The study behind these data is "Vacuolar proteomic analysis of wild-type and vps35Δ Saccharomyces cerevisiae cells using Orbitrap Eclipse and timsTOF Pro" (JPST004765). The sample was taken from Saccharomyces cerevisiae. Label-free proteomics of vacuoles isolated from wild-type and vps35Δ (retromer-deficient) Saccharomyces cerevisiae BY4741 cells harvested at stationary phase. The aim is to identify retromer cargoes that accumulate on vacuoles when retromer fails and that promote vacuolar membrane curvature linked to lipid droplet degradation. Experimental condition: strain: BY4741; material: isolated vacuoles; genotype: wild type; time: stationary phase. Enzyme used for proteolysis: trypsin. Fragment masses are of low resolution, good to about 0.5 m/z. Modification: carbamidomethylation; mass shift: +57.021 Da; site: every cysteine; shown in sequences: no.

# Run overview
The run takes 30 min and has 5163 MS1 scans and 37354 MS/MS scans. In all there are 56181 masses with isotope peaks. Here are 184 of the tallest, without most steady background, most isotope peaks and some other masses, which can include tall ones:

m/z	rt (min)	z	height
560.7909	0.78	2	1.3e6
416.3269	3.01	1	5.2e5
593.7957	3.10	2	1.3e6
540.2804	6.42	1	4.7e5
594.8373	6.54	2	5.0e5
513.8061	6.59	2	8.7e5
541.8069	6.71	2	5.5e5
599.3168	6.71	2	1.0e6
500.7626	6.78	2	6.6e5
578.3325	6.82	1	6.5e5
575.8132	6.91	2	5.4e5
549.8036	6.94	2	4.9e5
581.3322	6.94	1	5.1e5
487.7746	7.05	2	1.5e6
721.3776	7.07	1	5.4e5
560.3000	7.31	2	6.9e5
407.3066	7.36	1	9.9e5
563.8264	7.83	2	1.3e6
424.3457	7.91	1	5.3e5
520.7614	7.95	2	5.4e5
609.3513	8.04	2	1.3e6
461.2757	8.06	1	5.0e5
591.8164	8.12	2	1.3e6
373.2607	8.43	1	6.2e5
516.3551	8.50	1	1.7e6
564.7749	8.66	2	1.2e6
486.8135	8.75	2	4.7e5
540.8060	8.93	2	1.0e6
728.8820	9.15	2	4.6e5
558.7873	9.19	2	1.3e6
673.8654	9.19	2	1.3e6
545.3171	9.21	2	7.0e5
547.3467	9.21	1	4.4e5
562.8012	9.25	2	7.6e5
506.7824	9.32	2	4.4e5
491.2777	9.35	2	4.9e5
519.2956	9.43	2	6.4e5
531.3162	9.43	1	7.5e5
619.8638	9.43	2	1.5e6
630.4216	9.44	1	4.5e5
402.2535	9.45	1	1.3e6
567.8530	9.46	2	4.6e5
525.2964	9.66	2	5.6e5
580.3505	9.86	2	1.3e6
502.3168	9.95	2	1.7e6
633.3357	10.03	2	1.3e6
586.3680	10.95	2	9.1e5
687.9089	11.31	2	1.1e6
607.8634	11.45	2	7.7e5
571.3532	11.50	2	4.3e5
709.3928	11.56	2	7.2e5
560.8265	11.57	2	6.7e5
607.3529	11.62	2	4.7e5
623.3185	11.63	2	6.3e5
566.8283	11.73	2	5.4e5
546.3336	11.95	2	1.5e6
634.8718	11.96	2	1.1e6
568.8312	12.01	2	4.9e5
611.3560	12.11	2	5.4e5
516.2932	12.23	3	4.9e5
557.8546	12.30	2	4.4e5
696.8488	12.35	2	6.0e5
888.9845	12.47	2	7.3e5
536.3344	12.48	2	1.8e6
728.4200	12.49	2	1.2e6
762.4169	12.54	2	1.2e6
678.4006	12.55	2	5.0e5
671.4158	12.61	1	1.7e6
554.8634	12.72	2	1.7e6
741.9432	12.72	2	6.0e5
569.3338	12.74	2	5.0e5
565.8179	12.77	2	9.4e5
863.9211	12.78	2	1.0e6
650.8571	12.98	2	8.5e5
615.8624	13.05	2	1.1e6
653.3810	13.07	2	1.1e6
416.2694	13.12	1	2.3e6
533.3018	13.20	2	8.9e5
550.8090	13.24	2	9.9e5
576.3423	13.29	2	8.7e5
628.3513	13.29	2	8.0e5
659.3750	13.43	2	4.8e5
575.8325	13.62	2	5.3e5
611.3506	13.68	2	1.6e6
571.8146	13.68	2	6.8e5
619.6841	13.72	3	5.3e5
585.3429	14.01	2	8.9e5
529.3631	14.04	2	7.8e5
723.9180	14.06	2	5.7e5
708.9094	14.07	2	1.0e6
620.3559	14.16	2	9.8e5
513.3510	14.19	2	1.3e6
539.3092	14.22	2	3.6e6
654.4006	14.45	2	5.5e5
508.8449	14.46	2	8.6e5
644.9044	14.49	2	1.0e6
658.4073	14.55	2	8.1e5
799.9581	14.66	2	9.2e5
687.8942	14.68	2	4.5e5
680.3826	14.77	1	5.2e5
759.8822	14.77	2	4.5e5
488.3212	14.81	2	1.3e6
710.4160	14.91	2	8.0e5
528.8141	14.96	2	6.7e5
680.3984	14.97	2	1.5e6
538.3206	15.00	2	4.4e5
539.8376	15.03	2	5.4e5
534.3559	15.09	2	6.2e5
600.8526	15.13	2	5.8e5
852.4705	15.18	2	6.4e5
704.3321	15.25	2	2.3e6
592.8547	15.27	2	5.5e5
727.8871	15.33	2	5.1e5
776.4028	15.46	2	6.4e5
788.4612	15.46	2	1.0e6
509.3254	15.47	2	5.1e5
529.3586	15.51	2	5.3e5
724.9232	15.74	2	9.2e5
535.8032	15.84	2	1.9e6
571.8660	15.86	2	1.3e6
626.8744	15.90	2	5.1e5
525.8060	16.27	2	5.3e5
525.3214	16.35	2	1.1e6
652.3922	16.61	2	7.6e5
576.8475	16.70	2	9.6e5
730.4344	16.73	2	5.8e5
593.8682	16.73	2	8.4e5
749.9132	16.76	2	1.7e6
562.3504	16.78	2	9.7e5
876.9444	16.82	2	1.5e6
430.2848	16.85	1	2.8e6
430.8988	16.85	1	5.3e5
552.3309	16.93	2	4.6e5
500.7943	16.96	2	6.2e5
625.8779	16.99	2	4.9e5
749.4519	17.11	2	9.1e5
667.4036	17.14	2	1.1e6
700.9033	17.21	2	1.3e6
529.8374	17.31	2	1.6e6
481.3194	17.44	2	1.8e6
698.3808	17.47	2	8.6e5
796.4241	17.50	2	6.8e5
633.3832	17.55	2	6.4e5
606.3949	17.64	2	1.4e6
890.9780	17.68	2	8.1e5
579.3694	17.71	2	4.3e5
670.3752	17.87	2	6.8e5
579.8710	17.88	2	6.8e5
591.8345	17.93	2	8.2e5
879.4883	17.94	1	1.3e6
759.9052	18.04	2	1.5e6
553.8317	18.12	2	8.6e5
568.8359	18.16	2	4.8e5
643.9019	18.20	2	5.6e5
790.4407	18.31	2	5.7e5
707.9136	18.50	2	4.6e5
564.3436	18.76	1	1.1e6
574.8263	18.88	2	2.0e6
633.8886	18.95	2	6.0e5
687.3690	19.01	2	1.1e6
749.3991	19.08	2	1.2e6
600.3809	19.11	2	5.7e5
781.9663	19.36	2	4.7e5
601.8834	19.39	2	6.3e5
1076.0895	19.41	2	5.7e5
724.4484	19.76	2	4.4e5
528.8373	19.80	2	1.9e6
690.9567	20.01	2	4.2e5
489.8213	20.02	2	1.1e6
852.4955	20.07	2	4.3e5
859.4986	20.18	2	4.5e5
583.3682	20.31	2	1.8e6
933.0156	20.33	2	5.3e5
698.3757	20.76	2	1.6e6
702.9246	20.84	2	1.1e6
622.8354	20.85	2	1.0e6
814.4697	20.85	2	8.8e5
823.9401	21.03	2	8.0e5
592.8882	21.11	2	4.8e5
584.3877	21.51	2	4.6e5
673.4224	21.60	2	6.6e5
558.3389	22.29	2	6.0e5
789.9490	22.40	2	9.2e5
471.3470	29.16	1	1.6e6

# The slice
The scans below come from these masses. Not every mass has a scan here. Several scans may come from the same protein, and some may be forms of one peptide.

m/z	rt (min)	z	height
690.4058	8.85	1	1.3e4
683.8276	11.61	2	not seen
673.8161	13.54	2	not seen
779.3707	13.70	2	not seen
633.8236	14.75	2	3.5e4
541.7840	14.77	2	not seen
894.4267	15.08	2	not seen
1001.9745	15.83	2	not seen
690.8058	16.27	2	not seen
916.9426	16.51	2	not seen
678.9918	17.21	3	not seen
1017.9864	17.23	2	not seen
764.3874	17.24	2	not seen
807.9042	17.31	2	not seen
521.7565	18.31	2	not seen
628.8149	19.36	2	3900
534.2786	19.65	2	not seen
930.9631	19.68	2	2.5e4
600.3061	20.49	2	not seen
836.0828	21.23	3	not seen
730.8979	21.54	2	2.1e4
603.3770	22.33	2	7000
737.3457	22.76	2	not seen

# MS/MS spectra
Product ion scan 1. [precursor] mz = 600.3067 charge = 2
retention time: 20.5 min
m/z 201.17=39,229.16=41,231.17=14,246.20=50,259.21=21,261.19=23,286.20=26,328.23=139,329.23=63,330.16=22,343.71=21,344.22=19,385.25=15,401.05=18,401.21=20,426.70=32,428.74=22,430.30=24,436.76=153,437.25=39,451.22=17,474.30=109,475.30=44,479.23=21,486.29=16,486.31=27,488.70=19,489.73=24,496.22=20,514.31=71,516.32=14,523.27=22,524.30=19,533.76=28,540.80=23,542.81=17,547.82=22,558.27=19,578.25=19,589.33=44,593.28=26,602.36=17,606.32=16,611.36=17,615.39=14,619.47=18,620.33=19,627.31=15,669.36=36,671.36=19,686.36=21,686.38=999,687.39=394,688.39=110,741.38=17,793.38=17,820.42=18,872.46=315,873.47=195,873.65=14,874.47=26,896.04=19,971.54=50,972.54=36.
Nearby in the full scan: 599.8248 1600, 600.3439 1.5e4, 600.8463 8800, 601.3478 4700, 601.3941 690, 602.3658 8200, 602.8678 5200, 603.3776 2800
Identified fragments: 201.17: a2; 246.20: y2; 328.23: b3; 343.71: y6 2+; 436.76: y7 2+; 474.30: y4; 475.30: y4 M+1; 496.22: b4-H2O; 514.31: b4; 589.33: y5; 593.28: b5-H2O; 669.36: y6-NH3; 686.38: y6; 687.39: y6 M+1; 872.46: y7; 873.47: y7 M+1; 971.54: y8; 972.54: y8 M+1
Rank 1: DIVWPDLDAR
Estimated confidence: 0.99

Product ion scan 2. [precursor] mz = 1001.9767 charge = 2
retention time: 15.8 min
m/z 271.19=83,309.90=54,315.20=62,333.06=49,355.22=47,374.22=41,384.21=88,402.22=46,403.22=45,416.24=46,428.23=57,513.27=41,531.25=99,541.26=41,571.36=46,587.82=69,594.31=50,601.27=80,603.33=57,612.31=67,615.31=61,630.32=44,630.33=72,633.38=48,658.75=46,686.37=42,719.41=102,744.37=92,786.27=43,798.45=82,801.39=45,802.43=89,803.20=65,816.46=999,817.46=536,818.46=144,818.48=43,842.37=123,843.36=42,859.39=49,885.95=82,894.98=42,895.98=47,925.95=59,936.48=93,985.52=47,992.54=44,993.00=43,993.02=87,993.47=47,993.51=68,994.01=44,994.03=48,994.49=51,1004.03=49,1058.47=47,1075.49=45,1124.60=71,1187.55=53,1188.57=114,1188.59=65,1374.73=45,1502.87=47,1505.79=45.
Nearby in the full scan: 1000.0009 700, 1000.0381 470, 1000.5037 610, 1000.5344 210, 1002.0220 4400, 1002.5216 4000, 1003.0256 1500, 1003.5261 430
Identified fragments: 374.22: a4; 384.21: b4-H2O; 402.22: b4; 428.23: y4-H2O; 612.31: b6-H2O; 615.31: y6-NH3; 630.33: b6; 719.41: y7; 744.37: b7; 798.45: y8-H2O; 801.39: y15 2+; 816.46: y8; 817.46: y8 M+1; 842.37: b8-NH3; 843.36: b8-NH3 M+1; 859.39: b8; 993.02: parent-H2O 2+; 1187.55: b11; 1502.87: y14
Rank 1: GGTWVENDTNIPSGESLAR
Estimated confidence: 0.90

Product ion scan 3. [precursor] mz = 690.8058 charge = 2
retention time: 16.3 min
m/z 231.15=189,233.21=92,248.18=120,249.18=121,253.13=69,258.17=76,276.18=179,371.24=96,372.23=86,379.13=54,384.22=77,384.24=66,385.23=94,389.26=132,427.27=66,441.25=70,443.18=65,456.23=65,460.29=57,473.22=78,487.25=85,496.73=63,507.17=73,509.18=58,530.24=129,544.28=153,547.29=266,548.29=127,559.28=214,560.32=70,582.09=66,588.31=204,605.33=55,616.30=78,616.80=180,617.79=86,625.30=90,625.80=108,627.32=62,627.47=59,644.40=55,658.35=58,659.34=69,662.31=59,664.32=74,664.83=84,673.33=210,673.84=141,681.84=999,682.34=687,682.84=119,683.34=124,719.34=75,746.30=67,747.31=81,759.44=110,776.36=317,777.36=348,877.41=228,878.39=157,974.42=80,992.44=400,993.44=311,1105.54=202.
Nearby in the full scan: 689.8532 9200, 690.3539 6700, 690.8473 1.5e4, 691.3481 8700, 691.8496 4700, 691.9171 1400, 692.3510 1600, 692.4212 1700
Identified fragments: 248.18: a2; 258.17: b2-H2O; 276.18: b2; 371.24: b3-H2O; 384.22: y3; 389.26: b3; 487.25: b4-NH3; 496.73: y9 2+; 530.24: y4-NH3; 544.28: y10-H2O 2+; 547.29: y4; 548.29: y4 M+1; 588.31: b5-NH3; 605.33: b5; 625.30: b11 2+; 681.84: parent-H2O 2+; 776.36: y7; 877.41: y8; 878.39: y8 M+1; 974.42: y9-H2O; 992.44: y9; 993.44: y9 M+1; 1105.54: y10
Rank 1: QFIDTGGDYHDL
Estimated confidence: 0.99

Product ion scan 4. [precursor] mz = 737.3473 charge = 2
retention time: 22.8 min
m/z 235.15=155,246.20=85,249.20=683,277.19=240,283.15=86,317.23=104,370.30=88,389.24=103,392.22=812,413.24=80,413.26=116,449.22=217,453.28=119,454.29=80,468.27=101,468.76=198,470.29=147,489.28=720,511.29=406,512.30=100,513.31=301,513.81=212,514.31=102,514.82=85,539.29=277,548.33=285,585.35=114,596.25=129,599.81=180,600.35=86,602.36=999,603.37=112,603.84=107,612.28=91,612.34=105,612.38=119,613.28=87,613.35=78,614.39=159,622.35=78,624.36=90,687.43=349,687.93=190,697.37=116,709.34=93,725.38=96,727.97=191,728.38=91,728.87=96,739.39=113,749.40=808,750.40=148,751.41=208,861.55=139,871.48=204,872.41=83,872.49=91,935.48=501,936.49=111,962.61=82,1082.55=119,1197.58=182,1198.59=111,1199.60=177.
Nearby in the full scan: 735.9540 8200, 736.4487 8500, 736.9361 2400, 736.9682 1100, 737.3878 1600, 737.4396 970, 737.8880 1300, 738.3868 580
Identified fragments: 246.20: y2; 249.20: a2; 277.19: b2; 317.23: y3; 392.22: b3; 468.27: y8 2+; 489.28: y5; 511.29: a4; 539.29: b4; 585.35: y6-NH3; 602.36: y6; 603.37: y6 M+1; 697.37: a5; 725.38: b5; 728.38: parent-H2O 2+; 749.40: y7; 750.40: y7 M+1; 935.48: y8; 936.49: y8 M+1; 1082.55: y9; 1197.58: y10; 1198.59: y10 M+1
Rank 1: YIDFWM[+15.9949]LGDAAR
Estimated confidence: 0.99

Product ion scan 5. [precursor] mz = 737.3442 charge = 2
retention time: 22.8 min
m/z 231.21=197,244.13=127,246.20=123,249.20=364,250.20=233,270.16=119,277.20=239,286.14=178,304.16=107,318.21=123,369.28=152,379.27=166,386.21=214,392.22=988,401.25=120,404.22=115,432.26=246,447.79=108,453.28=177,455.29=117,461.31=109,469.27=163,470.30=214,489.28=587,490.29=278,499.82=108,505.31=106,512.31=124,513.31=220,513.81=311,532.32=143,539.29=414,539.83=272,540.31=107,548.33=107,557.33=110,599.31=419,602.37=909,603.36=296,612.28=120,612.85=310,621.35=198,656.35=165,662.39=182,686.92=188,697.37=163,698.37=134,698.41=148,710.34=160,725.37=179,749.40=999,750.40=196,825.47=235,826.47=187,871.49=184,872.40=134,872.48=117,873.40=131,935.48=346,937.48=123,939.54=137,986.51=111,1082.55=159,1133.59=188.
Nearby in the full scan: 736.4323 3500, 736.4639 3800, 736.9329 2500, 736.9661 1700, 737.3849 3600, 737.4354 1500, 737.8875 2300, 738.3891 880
Same precursor as scan 4 and at about the same time. The peaks in common include scan 4's b4, b5, y2, y5, y6, y7, y8 and y9.
Identified fragments: 246.20: y2; 249.20: a2; 277.20: b2; 392.22: b3; 432.26: y4; 489.28: y5; 539.29: b4; 599.31: y10 2+; 602.37: y6; 603.36: y6 M+1; 697.37: a5; 725.37: b5; 749.40: y7; 750.40: y7 M+1; 935.48: y8; 1082.55: y9
Rank 1: YIDFWM[+15.9949]LGDAAR
Estimated confidence: 0.99

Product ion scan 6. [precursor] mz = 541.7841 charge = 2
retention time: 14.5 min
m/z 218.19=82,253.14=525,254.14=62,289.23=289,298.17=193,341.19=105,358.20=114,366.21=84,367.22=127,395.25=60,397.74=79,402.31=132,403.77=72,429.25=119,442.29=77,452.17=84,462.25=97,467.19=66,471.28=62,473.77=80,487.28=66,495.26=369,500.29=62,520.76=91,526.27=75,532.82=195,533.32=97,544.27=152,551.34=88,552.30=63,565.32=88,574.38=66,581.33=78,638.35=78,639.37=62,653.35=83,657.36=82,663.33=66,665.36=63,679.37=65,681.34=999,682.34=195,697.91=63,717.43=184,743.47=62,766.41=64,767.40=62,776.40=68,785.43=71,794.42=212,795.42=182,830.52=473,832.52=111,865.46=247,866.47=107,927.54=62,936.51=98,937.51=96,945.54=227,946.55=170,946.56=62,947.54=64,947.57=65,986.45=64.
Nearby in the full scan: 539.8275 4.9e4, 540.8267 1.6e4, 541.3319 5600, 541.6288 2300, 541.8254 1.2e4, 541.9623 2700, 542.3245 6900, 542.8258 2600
Identified fragments: 218.19: y2; 253.14: b2; 289.23: y3; 341.19: b5 2+; 366.21: b3; 402.31: y4; 495.26: b4; 532.82: parent-H2O 2+; 653.35: a5; 663.33: b5-H2O; 681.34: b5; 682.34: b5 M+1; 717.43: y6; 766.41: a6; 776.40: b6-H2O; 794.42: b6; 830.52: y7; 865.46: b7; 866.47: b7 M+1; 927.54: y8-H2O; 936.51: b8; 945.54: y8; 946.55: y8 M+1
Rank 1: HDLEWIAAK
Estimated confidence: 0.99

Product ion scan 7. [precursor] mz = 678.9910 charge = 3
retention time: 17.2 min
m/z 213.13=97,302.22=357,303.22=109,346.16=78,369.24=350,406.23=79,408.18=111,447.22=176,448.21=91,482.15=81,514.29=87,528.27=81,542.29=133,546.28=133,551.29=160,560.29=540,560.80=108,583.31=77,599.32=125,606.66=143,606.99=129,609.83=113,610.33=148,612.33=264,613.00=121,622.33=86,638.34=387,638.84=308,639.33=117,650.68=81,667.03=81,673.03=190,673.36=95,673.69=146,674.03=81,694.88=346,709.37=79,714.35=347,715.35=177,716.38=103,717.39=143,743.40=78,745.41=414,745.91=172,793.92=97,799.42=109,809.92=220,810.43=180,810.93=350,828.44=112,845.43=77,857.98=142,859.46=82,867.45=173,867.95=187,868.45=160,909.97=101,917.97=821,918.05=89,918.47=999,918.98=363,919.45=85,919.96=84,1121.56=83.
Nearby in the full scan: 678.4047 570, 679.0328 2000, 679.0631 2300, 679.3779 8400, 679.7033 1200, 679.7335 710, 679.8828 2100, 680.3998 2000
Identified fragments: 302.22: b3; 369.24: y3; 514.29: b10-H2O 2+; 528.27: b5-H2O; 546.28: b5; 560.29: y9 2+; 599.32: y5; 609.83: y10 2+; 638.34: y11 2+; 673.03: parent-H2O 3+; 694.88: y12 2+; 714.35: y6; 715.35: y6 M+1; 743.40: b7-NH3; 745.41: y13 2+; 799.42: b8-H2O; 809.92: y14 2+; 867.45: y15 2+; 917.97: y16 2+
Rank 1: SITDETLGVEYLDTEHGR
Estimated confidence: 0.99

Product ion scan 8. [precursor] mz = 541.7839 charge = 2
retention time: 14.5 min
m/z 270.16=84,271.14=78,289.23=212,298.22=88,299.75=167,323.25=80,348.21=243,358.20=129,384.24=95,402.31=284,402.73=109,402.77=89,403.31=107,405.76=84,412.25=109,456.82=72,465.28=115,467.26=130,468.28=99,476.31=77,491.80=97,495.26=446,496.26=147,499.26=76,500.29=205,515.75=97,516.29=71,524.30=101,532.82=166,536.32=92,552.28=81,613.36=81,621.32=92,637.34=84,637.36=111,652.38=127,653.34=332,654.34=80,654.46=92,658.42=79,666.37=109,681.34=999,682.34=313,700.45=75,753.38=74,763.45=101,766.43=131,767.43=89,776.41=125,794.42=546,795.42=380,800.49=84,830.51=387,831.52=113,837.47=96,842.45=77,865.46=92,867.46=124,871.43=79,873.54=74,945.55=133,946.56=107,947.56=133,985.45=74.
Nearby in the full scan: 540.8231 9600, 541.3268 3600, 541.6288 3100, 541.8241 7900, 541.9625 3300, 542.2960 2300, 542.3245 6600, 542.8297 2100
Same precursor as scan 6 and at about the same time. Recurring here: scan 6's b4, b5, b6, b7, y3, y4, y7 and y8.
Identified fragments: 289.23: y3; 348.21: b3-H2O; 402.31: y4; 467.26: a4; 495.26: b4; 496.26: b4 M+1; 532.82: parent-H2O 2+; 681.34: b5; 682.34: b5 M+1; 700.45: y6-NH3; 766.43: a6; 776.41: b6-H2O; 794.42: b6; 830.51: y7; 831.52: y7 M+1; 837.47: a7; 865.46: b7; 945.55: y8
Rank 1: HDLEWIAAK
Estimated confidence: 0.99

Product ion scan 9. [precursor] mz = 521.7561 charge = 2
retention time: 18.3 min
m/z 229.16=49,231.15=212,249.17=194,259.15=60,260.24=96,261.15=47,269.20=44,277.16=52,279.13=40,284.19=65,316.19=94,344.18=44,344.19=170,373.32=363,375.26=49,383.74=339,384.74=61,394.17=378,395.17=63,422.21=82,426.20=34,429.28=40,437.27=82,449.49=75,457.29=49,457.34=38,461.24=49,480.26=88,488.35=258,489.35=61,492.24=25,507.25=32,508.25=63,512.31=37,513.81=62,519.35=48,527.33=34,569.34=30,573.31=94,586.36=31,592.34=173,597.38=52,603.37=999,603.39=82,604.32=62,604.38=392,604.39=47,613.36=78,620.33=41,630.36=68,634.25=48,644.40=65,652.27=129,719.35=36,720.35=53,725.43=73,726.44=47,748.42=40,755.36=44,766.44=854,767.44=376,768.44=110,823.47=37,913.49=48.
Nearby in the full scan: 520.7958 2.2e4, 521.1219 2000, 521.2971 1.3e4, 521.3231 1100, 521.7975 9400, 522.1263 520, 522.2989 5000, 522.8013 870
Identified fragments: 249.17: a2; 259.15: b2-H2O; 260.24: y2; 277.16: b2; 373.32: y3; 383.74: y6 2+; 422.21: b3-H2O; 457.29: y7 2+; 488.35: y4; 489.35: y4 M+1; 586.36: y5-NH3; 603.37: y5; 652.27: b5-H2O; 748.42: y6-H2O; 755.36: a6; 766.44: y6; 767.44: y6 M+1; 913.49: y7
Rank 1: EFYDDILK
Estimated confidence: 0.99

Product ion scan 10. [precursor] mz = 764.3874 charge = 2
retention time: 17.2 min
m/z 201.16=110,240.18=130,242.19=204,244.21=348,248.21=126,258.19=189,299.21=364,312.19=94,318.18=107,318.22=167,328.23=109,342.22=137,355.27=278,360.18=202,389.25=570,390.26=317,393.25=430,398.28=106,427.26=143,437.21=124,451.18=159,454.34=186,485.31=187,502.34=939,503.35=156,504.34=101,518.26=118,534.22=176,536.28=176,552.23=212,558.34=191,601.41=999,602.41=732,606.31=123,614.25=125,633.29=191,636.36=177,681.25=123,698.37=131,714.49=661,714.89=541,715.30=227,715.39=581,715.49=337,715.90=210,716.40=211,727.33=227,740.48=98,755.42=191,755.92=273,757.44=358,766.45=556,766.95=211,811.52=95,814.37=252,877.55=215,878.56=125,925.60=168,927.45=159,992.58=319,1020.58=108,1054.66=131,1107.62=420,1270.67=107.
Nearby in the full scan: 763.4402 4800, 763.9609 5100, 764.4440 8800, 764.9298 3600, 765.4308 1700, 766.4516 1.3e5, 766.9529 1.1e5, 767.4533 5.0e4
Identified fragments: 201.16: b2; 240.18: b3-H2O; 258.19: b3; 318.22: y3; 389.25: y4; 393.25: a4; 485.31: y5-NH3; 502.34: y5; 503.35: y5 M+1; 518.26: b5-H2O; 536.28: b5; 601.41: y6; 633.29: b6-H2O; 714.49: y7; 714.89: y13 2+; 755.42: parent-H2O 2+; 814.37: b7; 877.55: y8; 878.56: y8 M+1; 927.45: b8; 992.58: y9; 1107.62: y10; 1270.67: y11
Rank 1: VTGYDDYIVLANGK
Estimated confidence: 0.99

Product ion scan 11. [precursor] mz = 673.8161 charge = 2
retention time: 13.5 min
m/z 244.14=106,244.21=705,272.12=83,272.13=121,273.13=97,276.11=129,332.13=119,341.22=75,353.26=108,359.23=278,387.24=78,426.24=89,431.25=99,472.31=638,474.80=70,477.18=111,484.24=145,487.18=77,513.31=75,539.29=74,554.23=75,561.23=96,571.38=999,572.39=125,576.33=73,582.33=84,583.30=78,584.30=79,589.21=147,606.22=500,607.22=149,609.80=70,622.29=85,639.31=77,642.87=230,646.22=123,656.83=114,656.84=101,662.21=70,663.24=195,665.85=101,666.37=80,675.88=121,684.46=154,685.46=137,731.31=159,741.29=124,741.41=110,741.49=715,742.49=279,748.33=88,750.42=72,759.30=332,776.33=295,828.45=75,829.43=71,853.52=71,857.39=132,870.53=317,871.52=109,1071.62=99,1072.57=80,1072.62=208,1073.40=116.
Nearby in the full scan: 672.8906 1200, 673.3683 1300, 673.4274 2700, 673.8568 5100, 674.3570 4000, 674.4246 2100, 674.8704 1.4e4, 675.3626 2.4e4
Identified fragments: 244.21: y2; 276.11: b2; 341.22: y3-H2O; 359.23: y3; 472.31: y4; 477.18: b4; 571.38: y5; 572.39: y5 M+1; 589.21: b5-NH3; 606.22: b5; 607.22: b5 M+1; 646.22: b6-NH3; 663.24: b6; 684.46: y6; 741.49: y7; 742.49: y7 M+1; 748.33: a7; 759.30: b7-NH3; 776.33: b7; 853.52: y8-NH3; 857.39: b8-H2O; 870.53: y8; 871.52: y8 M+1; 1071.62: y10; 1072.57: y10 M+1
Rank 1: DCSNEGIVIDPK
Estimated confidence: 0.99

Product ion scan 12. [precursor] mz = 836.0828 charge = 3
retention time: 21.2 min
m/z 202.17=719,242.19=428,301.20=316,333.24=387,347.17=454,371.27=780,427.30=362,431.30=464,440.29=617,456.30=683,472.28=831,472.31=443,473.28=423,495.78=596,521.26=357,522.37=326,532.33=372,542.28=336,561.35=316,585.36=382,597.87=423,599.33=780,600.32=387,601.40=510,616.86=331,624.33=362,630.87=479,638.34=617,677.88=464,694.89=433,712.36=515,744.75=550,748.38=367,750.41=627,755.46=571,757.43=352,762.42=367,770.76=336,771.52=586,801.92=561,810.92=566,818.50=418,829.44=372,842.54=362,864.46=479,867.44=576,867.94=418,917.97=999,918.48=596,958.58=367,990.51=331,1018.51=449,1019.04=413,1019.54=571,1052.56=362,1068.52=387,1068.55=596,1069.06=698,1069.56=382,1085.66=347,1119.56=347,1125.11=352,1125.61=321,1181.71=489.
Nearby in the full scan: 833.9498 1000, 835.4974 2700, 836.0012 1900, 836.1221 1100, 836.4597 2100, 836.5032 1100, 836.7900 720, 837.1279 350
Relative to scan 7, the neutral mass is about 471.28 Da heavier. Shared peaks include scan 7's y5, y11 2+, y15 2+ and y16 2+.
Identified fragments: 371.27: b4; 472.28: b5; 599.33: y5; 600.32: y5 M+1; 638.34: y11 2+; 867.44: y15 2+; 917.97: y16 2+; 990.51: y8; 1068.55: y19 2+; 1119.56: y9; 1125.11: y20 2+
Rank 1: TGVITSITDETLGVEYLDTEHGR
Estimated confidence: 0.90

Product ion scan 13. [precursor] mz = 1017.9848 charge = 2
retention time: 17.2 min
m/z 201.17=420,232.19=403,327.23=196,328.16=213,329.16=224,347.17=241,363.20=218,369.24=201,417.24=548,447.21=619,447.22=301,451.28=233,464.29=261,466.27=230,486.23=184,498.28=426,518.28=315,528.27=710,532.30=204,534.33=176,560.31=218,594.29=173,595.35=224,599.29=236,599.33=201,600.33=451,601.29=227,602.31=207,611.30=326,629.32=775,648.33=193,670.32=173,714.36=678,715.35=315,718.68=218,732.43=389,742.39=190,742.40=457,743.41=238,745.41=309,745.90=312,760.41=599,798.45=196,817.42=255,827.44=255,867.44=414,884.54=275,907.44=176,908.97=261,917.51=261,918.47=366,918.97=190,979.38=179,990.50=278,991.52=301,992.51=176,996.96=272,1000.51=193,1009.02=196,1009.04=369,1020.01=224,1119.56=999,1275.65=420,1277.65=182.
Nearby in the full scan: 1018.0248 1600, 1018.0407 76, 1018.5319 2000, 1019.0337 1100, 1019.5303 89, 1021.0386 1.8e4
The same neutral mass as scan 7, at another charge and at about the same time. Recurring here: scan 7's y3, y5, y6, y9 2+, y13 2+ and y15 2+.
Identified fragments: 201.17: b2; 232.19: y2; 369.24: y3; 417.24: b4; 498.28: y4; 518.28: a5; 528.27: b5-H2O; 560.31: y9 2+; 599.29: y5; 629.32: b6-H2O; 714.36: y6; 715.35: y6 M+1; 732.43: a7; 742.40: b7-H2O; 743.41: b7-H2O M+1; 745.41: y13 2+; 760.41: b7; 817.42: b8; 827.44: y7; 867.44: y15 2+; 990.50: y8; 1009.04: parent-H2O 2+; 1119.56: y9; 1275.65: y11
Rank 1: SITDETLGVEYLDTEHGR
Estimated confidence: 0.99

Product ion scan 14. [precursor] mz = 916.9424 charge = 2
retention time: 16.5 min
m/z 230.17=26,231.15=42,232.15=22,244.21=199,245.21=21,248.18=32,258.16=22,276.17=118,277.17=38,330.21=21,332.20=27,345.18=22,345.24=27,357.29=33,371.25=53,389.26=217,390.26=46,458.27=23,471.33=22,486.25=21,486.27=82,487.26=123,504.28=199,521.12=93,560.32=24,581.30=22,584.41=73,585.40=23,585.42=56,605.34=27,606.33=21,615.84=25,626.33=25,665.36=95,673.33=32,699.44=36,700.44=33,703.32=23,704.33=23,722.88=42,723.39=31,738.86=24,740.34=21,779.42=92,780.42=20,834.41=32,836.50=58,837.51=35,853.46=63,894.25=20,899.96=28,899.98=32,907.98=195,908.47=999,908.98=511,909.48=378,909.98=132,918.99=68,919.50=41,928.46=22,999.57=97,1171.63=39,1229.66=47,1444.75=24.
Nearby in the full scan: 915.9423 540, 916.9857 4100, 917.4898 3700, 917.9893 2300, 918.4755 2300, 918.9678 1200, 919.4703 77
Relative to scan 3, this peptide measures about 452.27 Da heavier. The peaks in common include that scan's b2, b3 and b5. Shifted by that mass, divided by the ion's charge: scan 3's y3 to 836.50 (y7 here), y4 to 999.57 (y8 here), y9 to 1444.75 (y13 here), y9 2+ to 722.88 (y13 2+ here).
Identified fragments: 244.21: y2; 248.18: a2; 258.16: b2-H2O; 276.17: b2; 357.29: y3; 371.25: b3-H2O; 389.26: b3; 390.26: b3 M+1; 471.33: y4; 486.27: b4-H2O; 487.26: b4-NH3; 504.28: b4; 584.41: y5; 585.40: y5 M+1; 605.34: b5; 665.36: y12 2+; 699.44: y6; 722.88: y13 2+; 779.42: y14 2+; 834.41: b8; 836.50: y7; 837.51: y7 M+1; 907.98: parent-H2O 2+; 999.57: y8; 1171.63: y10; 1444.75: y13
Rank 1: QFIDTGGDYHDLNLPK
Estimated confidence: 0.99

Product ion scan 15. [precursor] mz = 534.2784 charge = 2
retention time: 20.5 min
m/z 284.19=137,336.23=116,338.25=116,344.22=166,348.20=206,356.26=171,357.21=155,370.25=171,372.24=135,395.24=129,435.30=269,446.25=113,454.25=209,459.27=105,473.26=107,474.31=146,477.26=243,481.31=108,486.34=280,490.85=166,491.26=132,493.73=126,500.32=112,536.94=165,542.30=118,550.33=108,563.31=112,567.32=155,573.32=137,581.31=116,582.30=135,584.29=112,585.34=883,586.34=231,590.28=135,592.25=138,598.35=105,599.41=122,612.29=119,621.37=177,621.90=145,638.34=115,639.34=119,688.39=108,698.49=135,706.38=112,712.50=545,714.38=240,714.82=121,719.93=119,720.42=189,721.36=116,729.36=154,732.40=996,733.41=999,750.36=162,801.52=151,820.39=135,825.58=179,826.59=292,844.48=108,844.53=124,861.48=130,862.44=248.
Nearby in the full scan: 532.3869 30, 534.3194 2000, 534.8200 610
Identified fragments: 336.23: y3; 370.25: b3; 567.32: b5-H2O; 585.34: b5; 586.34: b5 M+1; 698.49: y6; 714.38: b6-H2O; 732.40: b6; 826.59: y7; 861.48: b7-H2O; 862.44: b7-NH3
Rank 1: IQQSQFFAV
Estimated confidence: 0.90

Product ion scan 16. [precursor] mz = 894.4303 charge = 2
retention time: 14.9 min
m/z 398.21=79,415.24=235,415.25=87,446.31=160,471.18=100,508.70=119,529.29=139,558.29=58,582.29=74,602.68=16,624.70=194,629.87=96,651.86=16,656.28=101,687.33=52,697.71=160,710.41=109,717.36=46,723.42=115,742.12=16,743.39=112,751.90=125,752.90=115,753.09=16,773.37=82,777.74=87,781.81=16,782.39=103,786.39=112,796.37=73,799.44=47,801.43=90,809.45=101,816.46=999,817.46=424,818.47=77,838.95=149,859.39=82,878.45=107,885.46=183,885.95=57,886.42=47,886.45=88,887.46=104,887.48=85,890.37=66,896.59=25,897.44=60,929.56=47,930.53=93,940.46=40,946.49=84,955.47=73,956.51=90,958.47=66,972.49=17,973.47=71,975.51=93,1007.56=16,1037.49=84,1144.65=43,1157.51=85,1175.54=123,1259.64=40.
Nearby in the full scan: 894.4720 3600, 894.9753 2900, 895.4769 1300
Relative to scan 2, the neutral mass is about 215.09 Da lighter. The peaks in common include scan 2's y8 and y15 2+. Moved by the same mass: scan 2's b6 to 415.24 (b3 here), b7 to 529.29 (b4 here), b11 to 972.49 (b8 here).
Identified fragments: 398.21: b3-NH3; 415.24: b3; 446.31: y4; 529.29: b4; 558.29: y5-NH3; 687.33: y13 2+; 717.36: a6; 751.90: y14 2+; 799.44: y8-NH3; 801.43: y15 2+; 816.46: y8; 817.46: y8 M+1; 859.39: b7; 885.46: parent-H2O 2+; 929.56: y9; 955.47: b8-NH3; 972.49: b8; 1144.65: y11; 1259.64: y12
Rank 1: WVENDTNIPSGESLAR
Estimated confidence: 0.99

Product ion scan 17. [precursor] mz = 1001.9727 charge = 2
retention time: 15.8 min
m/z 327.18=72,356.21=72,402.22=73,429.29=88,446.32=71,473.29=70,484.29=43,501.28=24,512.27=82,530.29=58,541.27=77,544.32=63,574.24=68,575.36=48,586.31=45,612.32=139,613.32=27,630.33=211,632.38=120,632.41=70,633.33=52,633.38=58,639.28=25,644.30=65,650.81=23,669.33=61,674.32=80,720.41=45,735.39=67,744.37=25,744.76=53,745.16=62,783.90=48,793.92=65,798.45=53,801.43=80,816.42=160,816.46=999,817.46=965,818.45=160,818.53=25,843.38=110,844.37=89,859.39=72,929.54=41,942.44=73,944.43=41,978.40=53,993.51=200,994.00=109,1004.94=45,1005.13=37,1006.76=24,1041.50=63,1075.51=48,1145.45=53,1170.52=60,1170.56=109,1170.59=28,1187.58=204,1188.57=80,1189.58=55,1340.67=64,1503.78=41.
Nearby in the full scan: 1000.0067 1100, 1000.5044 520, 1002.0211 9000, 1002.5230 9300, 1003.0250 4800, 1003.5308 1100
Same precursor as scan 2 and at about the same time. The peaks in common include scan 2's b4, b6, b7, b8, b11, y8 and y15 2+.
Identified fragments: 402.22: b4; 429.29: y4-NH3; 446.32: y4; 473.29: a5; 484.29: b5-NH3; 501.28: b5; 575.36: y5; 612.32: b6-H2O; 630.33: b6; 632.38: y6; 744.37: b7; 798.45: y8-H2O; 801.43: y15 2+; 816.46: y8; 859.39: b8; 929.54: y9; 942.44: b9-H2O; 1170.56: b11-NH3; 1187.58: b11; 1188.57: b11 M+1
Rank 1: GGTWVENDTNIPSGESLAR
Estimated confidence: 0.99

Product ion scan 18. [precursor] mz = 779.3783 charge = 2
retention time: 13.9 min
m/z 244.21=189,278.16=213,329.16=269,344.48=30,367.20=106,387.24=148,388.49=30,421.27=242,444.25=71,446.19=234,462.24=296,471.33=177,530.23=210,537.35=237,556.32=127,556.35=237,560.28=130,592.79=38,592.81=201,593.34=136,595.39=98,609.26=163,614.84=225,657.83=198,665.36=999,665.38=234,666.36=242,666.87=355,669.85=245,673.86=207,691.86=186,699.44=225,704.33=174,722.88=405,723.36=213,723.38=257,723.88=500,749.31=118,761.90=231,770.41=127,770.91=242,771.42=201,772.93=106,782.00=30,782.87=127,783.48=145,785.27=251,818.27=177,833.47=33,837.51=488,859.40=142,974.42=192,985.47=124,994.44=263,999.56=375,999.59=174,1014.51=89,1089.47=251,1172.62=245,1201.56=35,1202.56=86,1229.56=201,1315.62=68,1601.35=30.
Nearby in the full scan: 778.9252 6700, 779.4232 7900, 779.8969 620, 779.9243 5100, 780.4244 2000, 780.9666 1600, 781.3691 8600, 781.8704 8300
Against scan 14, this peptide measures about 275.13 Da lighter. The peaks in common include that scan's y2, y4, y6, y8, y12 2+ and y13 2+.
Identified fragments: 244.21: y2; 387.24: b4; 444.25: b5; 471.33: y4; 614.84: y11 2+; 657.83: b12 2+; 665.36: y12 2+; 699.44: y6; 704.33: b7-H2O; 722.88: y13 2+; 770.41: parent-H2O 2+; 859.40: b8; 974.42: b9; 999.56: y8; 1201.56: b11
Rank 1: IDTGGDYHDLNLPK
Estimated confidence: 0.99

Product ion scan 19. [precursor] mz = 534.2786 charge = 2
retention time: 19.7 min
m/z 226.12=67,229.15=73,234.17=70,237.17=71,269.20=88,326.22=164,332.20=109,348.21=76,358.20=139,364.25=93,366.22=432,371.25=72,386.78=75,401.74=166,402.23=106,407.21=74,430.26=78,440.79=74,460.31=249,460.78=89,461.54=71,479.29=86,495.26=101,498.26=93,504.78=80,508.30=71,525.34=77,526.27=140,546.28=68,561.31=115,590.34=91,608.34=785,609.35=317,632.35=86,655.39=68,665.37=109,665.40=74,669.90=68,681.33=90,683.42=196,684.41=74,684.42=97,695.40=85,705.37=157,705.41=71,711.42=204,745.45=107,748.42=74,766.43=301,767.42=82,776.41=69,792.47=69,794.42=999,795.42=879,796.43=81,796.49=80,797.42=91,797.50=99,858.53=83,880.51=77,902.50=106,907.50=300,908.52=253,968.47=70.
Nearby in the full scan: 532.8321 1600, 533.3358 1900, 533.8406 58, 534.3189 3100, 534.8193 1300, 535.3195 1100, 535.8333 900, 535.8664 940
Identified fragments: 234.17: b2-NH3; 348.21: b3-H2O; 366.22: b3; 460.31: y4; 479.29: b4; 525.34: parent-H2O 2+; 590.34: b5-H2O; 608.34: b5; 609.35: b5 M+1; 766.43: a6; 776.41: b6-H2O; 794.42: b6; 907.50: b7
Rank 1: LHDLEWIAA
Estimated confidence: 0.98

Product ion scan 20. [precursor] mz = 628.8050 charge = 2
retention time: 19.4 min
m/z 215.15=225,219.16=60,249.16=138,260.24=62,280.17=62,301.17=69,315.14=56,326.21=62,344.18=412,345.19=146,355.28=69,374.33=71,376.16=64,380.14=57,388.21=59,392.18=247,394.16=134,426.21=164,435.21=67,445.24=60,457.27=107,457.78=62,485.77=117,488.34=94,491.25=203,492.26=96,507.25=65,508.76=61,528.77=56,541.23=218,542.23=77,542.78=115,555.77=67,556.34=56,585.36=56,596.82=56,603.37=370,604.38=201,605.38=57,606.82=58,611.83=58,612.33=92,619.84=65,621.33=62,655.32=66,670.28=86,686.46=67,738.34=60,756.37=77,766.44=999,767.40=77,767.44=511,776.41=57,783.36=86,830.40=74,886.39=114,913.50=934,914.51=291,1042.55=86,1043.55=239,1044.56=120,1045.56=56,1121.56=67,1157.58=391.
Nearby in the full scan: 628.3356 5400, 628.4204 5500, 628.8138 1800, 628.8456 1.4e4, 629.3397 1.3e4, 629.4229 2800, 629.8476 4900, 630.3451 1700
Against scan 9, the neutral mass is about 214.10 Da heavier. Shared peaks include that scan's y2, y4, y5, y6, y7 and y7 2+. Moved by the same mass: that scan's b2 to 491.25 (b4 here).
Identified fragments: 215.15: b2; 260.24: y2; 326.21: b3-H2O; 344.18: b3; 355.28: y3-H2O; 457.27: y7 2+; 488.34: y4; 491.25: b4; 585.36: y5-H2O; 603.37: y5; 619.84: parent-H2O 2+; 766.44: y6; 767.40: y6 M+1; 913.50: y7; 914.51: y7 M+1; 1042.55: y8; 1157.58: y9
Rank 1: VDEFYDDILK
Estimated confidence: 0.99

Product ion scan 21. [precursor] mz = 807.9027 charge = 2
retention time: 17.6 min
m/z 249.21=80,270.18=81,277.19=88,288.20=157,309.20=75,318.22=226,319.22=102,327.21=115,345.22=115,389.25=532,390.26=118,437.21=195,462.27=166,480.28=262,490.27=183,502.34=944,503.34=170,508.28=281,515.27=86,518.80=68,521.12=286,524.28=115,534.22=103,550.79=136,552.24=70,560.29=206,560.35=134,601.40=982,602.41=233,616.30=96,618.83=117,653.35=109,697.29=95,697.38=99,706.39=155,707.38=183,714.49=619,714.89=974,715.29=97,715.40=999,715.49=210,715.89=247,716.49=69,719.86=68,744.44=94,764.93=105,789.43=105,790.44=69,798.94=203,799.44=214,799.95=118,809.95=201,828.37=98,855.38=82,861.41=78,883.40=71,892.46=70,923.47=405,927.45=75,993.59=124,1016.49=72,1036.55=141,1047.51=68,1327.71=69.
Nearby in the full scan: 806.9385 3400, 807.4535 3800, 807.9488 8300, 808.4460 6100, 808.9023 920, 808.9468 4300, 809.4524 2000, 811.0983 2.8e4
Against scan 10, this peptide measures about 87.03 Da heavier. Shared peaks include scan 10's y3, y4, y5, y6, y7 and y13 2+. Moved by the same mass: scan 10's b2 to 288.20 (b3 here), b3 to 345.22 (b4 here).
Identified fragments: 270.18: b3-H2O; 288.20: b3; 318.22: y3; 327.21: b4-H2O; 345.22: b4; 389.25: y4; 390.26: y4 M+1; 480.28: a5; 490.27: b5-H2O; 502.34: y5; 503.34: y5 M+1; 508.28: b5; 601.40: y6; 602.41: y6 M+1; 714.49: y7; 714.89: y13 2+; 798.94: parent-H2O 2+; 883.40: b8-H2O; 1327.71: y12
Rank 1: SVTGYDDYIVLANGK
Estimated confidence: 0.99

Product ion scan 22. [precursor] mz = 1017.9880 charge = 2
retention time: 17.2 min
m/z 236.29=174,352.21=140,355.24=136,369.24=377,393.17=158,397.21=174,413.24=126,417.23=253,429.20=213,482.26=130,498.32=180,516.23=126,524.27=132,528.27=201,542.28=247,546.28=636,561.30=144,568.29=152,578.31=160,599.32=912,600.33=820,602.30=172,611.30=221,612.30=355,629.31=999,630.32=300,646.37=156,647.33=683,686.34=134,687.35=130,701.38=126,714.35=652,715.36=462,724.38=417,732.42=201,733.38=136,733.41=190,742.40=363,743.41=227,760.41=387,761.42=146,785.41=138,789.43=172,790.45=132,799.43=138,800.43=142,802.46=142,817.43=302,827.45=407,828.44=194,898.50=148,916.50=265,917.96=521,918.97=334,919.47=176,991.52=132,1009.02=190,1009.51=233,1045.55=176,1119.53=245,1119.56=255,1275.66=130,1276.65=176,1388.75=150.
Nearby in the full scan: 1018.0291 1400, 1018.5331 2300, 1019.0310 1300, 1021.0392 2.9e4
Same precursor as scan 13 and at about the same time. Recurring here: that scan's b8, y3, y4, y5, y6, y7, y9 and y11.
Identified fragments: 352.21: y3-NH3; 369.24: y3; 417.23: b4; 498.32: y4; 528.27: b5-H2O; 546.28: b5; 599.32: y5; 629.31: b6-H2O; 630.32: b6-H2O M+1; 647.33: b6; 714.35: y6; 732.42: a7; 742.40: b7-H2O; 743.41: b7-H2O M+1; 760.41: b7; 761.42: b7 M+1; 789.43: a8; 799.43: b8-H2O; 817.43: b8; 827.45: y7; 828.44: y7 M+1; 898.50: b9-H2O; 916.50: b9; 917.96: y16 2+; 1009.02: parent-H2O 2+; 1045.55: b10; 1119.56: y9; 1275.66: y11; 1388.75: y12
Rank 1: SITDETLGVEYLDTEHGR
Estimated confidence: 0.99

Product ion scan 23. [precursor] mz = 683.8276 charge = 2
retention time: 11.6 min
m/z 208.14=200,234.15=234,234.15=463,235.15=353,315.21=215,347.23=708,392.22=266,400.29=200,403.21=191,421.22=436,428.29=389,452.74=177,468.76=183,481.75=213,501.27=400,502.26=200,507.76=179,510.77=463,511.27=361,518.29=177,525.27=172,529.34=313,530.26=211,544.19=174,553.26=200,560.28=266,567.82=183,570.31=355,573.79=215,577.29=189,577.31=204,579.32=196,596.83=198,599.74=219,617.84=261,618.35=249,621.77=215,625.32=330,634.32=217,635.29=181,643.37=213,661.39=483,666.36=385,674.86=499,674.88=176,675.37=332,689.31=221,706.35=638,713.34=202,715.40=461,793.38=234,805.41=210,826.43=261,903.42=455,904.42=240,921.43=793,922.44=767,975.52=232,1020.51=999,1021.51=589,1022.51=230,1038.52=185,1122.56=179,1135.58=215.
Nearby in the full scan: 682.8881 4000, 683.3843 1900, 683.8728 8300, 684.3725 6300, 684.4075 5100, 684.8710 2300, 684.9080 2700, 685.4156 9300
Identified fragments: 234.15: y2; 347.23: y3; 392.22: b3; 560.28: b5-NH3; 577.31: b5; 643.37: y6-H2O; 661.39: y6; 674.86: parent-H2O 2+; 689.31: b6-NH3; 706.35: b6; 793.38: b7; 903.42: b8-H2O; 921.43: b8; 975.52: y9; 1020.51: b9; 1021.51: b9 M+1
Rank 1: VYEQGESQVLTN
Estimated confidence: 0.99

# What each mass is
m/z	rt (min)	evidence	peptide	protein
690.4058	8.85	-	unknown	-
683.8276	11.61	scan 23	VYEQGESQVLTN	AMS1
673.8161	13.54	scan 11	DCSNEGIVIDPK	AMS1
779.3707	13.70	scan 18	IDTGGDYHDLNLPK	AMS1
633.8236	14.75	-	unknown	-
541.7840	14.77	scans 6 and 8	HDLEWIAAK	AMS1
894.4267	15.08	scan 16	WVENDTNIPSGESLAR	AMS1
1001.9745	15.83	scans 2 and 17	GGTWVENDTNIPSGESLAR	AMS1
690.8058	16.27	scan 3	QFIDTGGDYHDL	AMS1
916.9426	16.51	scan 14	QFIDTGGDYHDLNLPK	AMS1
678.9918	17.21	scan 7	SITDETLGVEYLDTEHGR	AMS1
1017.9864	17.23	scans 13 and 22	SITDETLGVEYLDTEHGR	AMS1
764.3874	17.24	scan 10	VTGYDDYIVLANGK	AMS1
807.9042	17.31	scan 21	SVTGYDDYIVLANGK	AMS1
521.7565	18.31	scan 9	EFYDDILK	AMS1
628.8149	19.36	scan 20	VDEFYDDILK	AMS1
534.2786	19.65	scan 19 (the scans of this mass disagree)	LHDLEWIAA	AMS1
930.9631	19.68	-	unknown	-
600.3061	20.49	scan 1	DIVWPDLDAR	AMS1
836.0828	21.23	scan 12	TGVITSITDETLGVEYLDTEHGR	AMS1
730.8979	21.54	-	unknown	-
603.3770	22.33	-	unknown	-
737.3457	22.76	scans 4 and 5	YIDFWM[+15.9949]LGDAAR	AMS1

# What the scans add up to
- Scans 1, 2, 3, 4, 5, 6, 7, 8, 9, 10, 11, 12, 13, 14, 15, 16, 17, 18, 19, 20, 21, 22 and 23: 18 peptides of Alpha-mannosidase (AMS1, P22855). These scans cover residues 25-40, 132-143, 204-213, 216-227, 279-290, 360-387, 538-547, 588-597, 699-713 and 722-744 of its 1083 residues.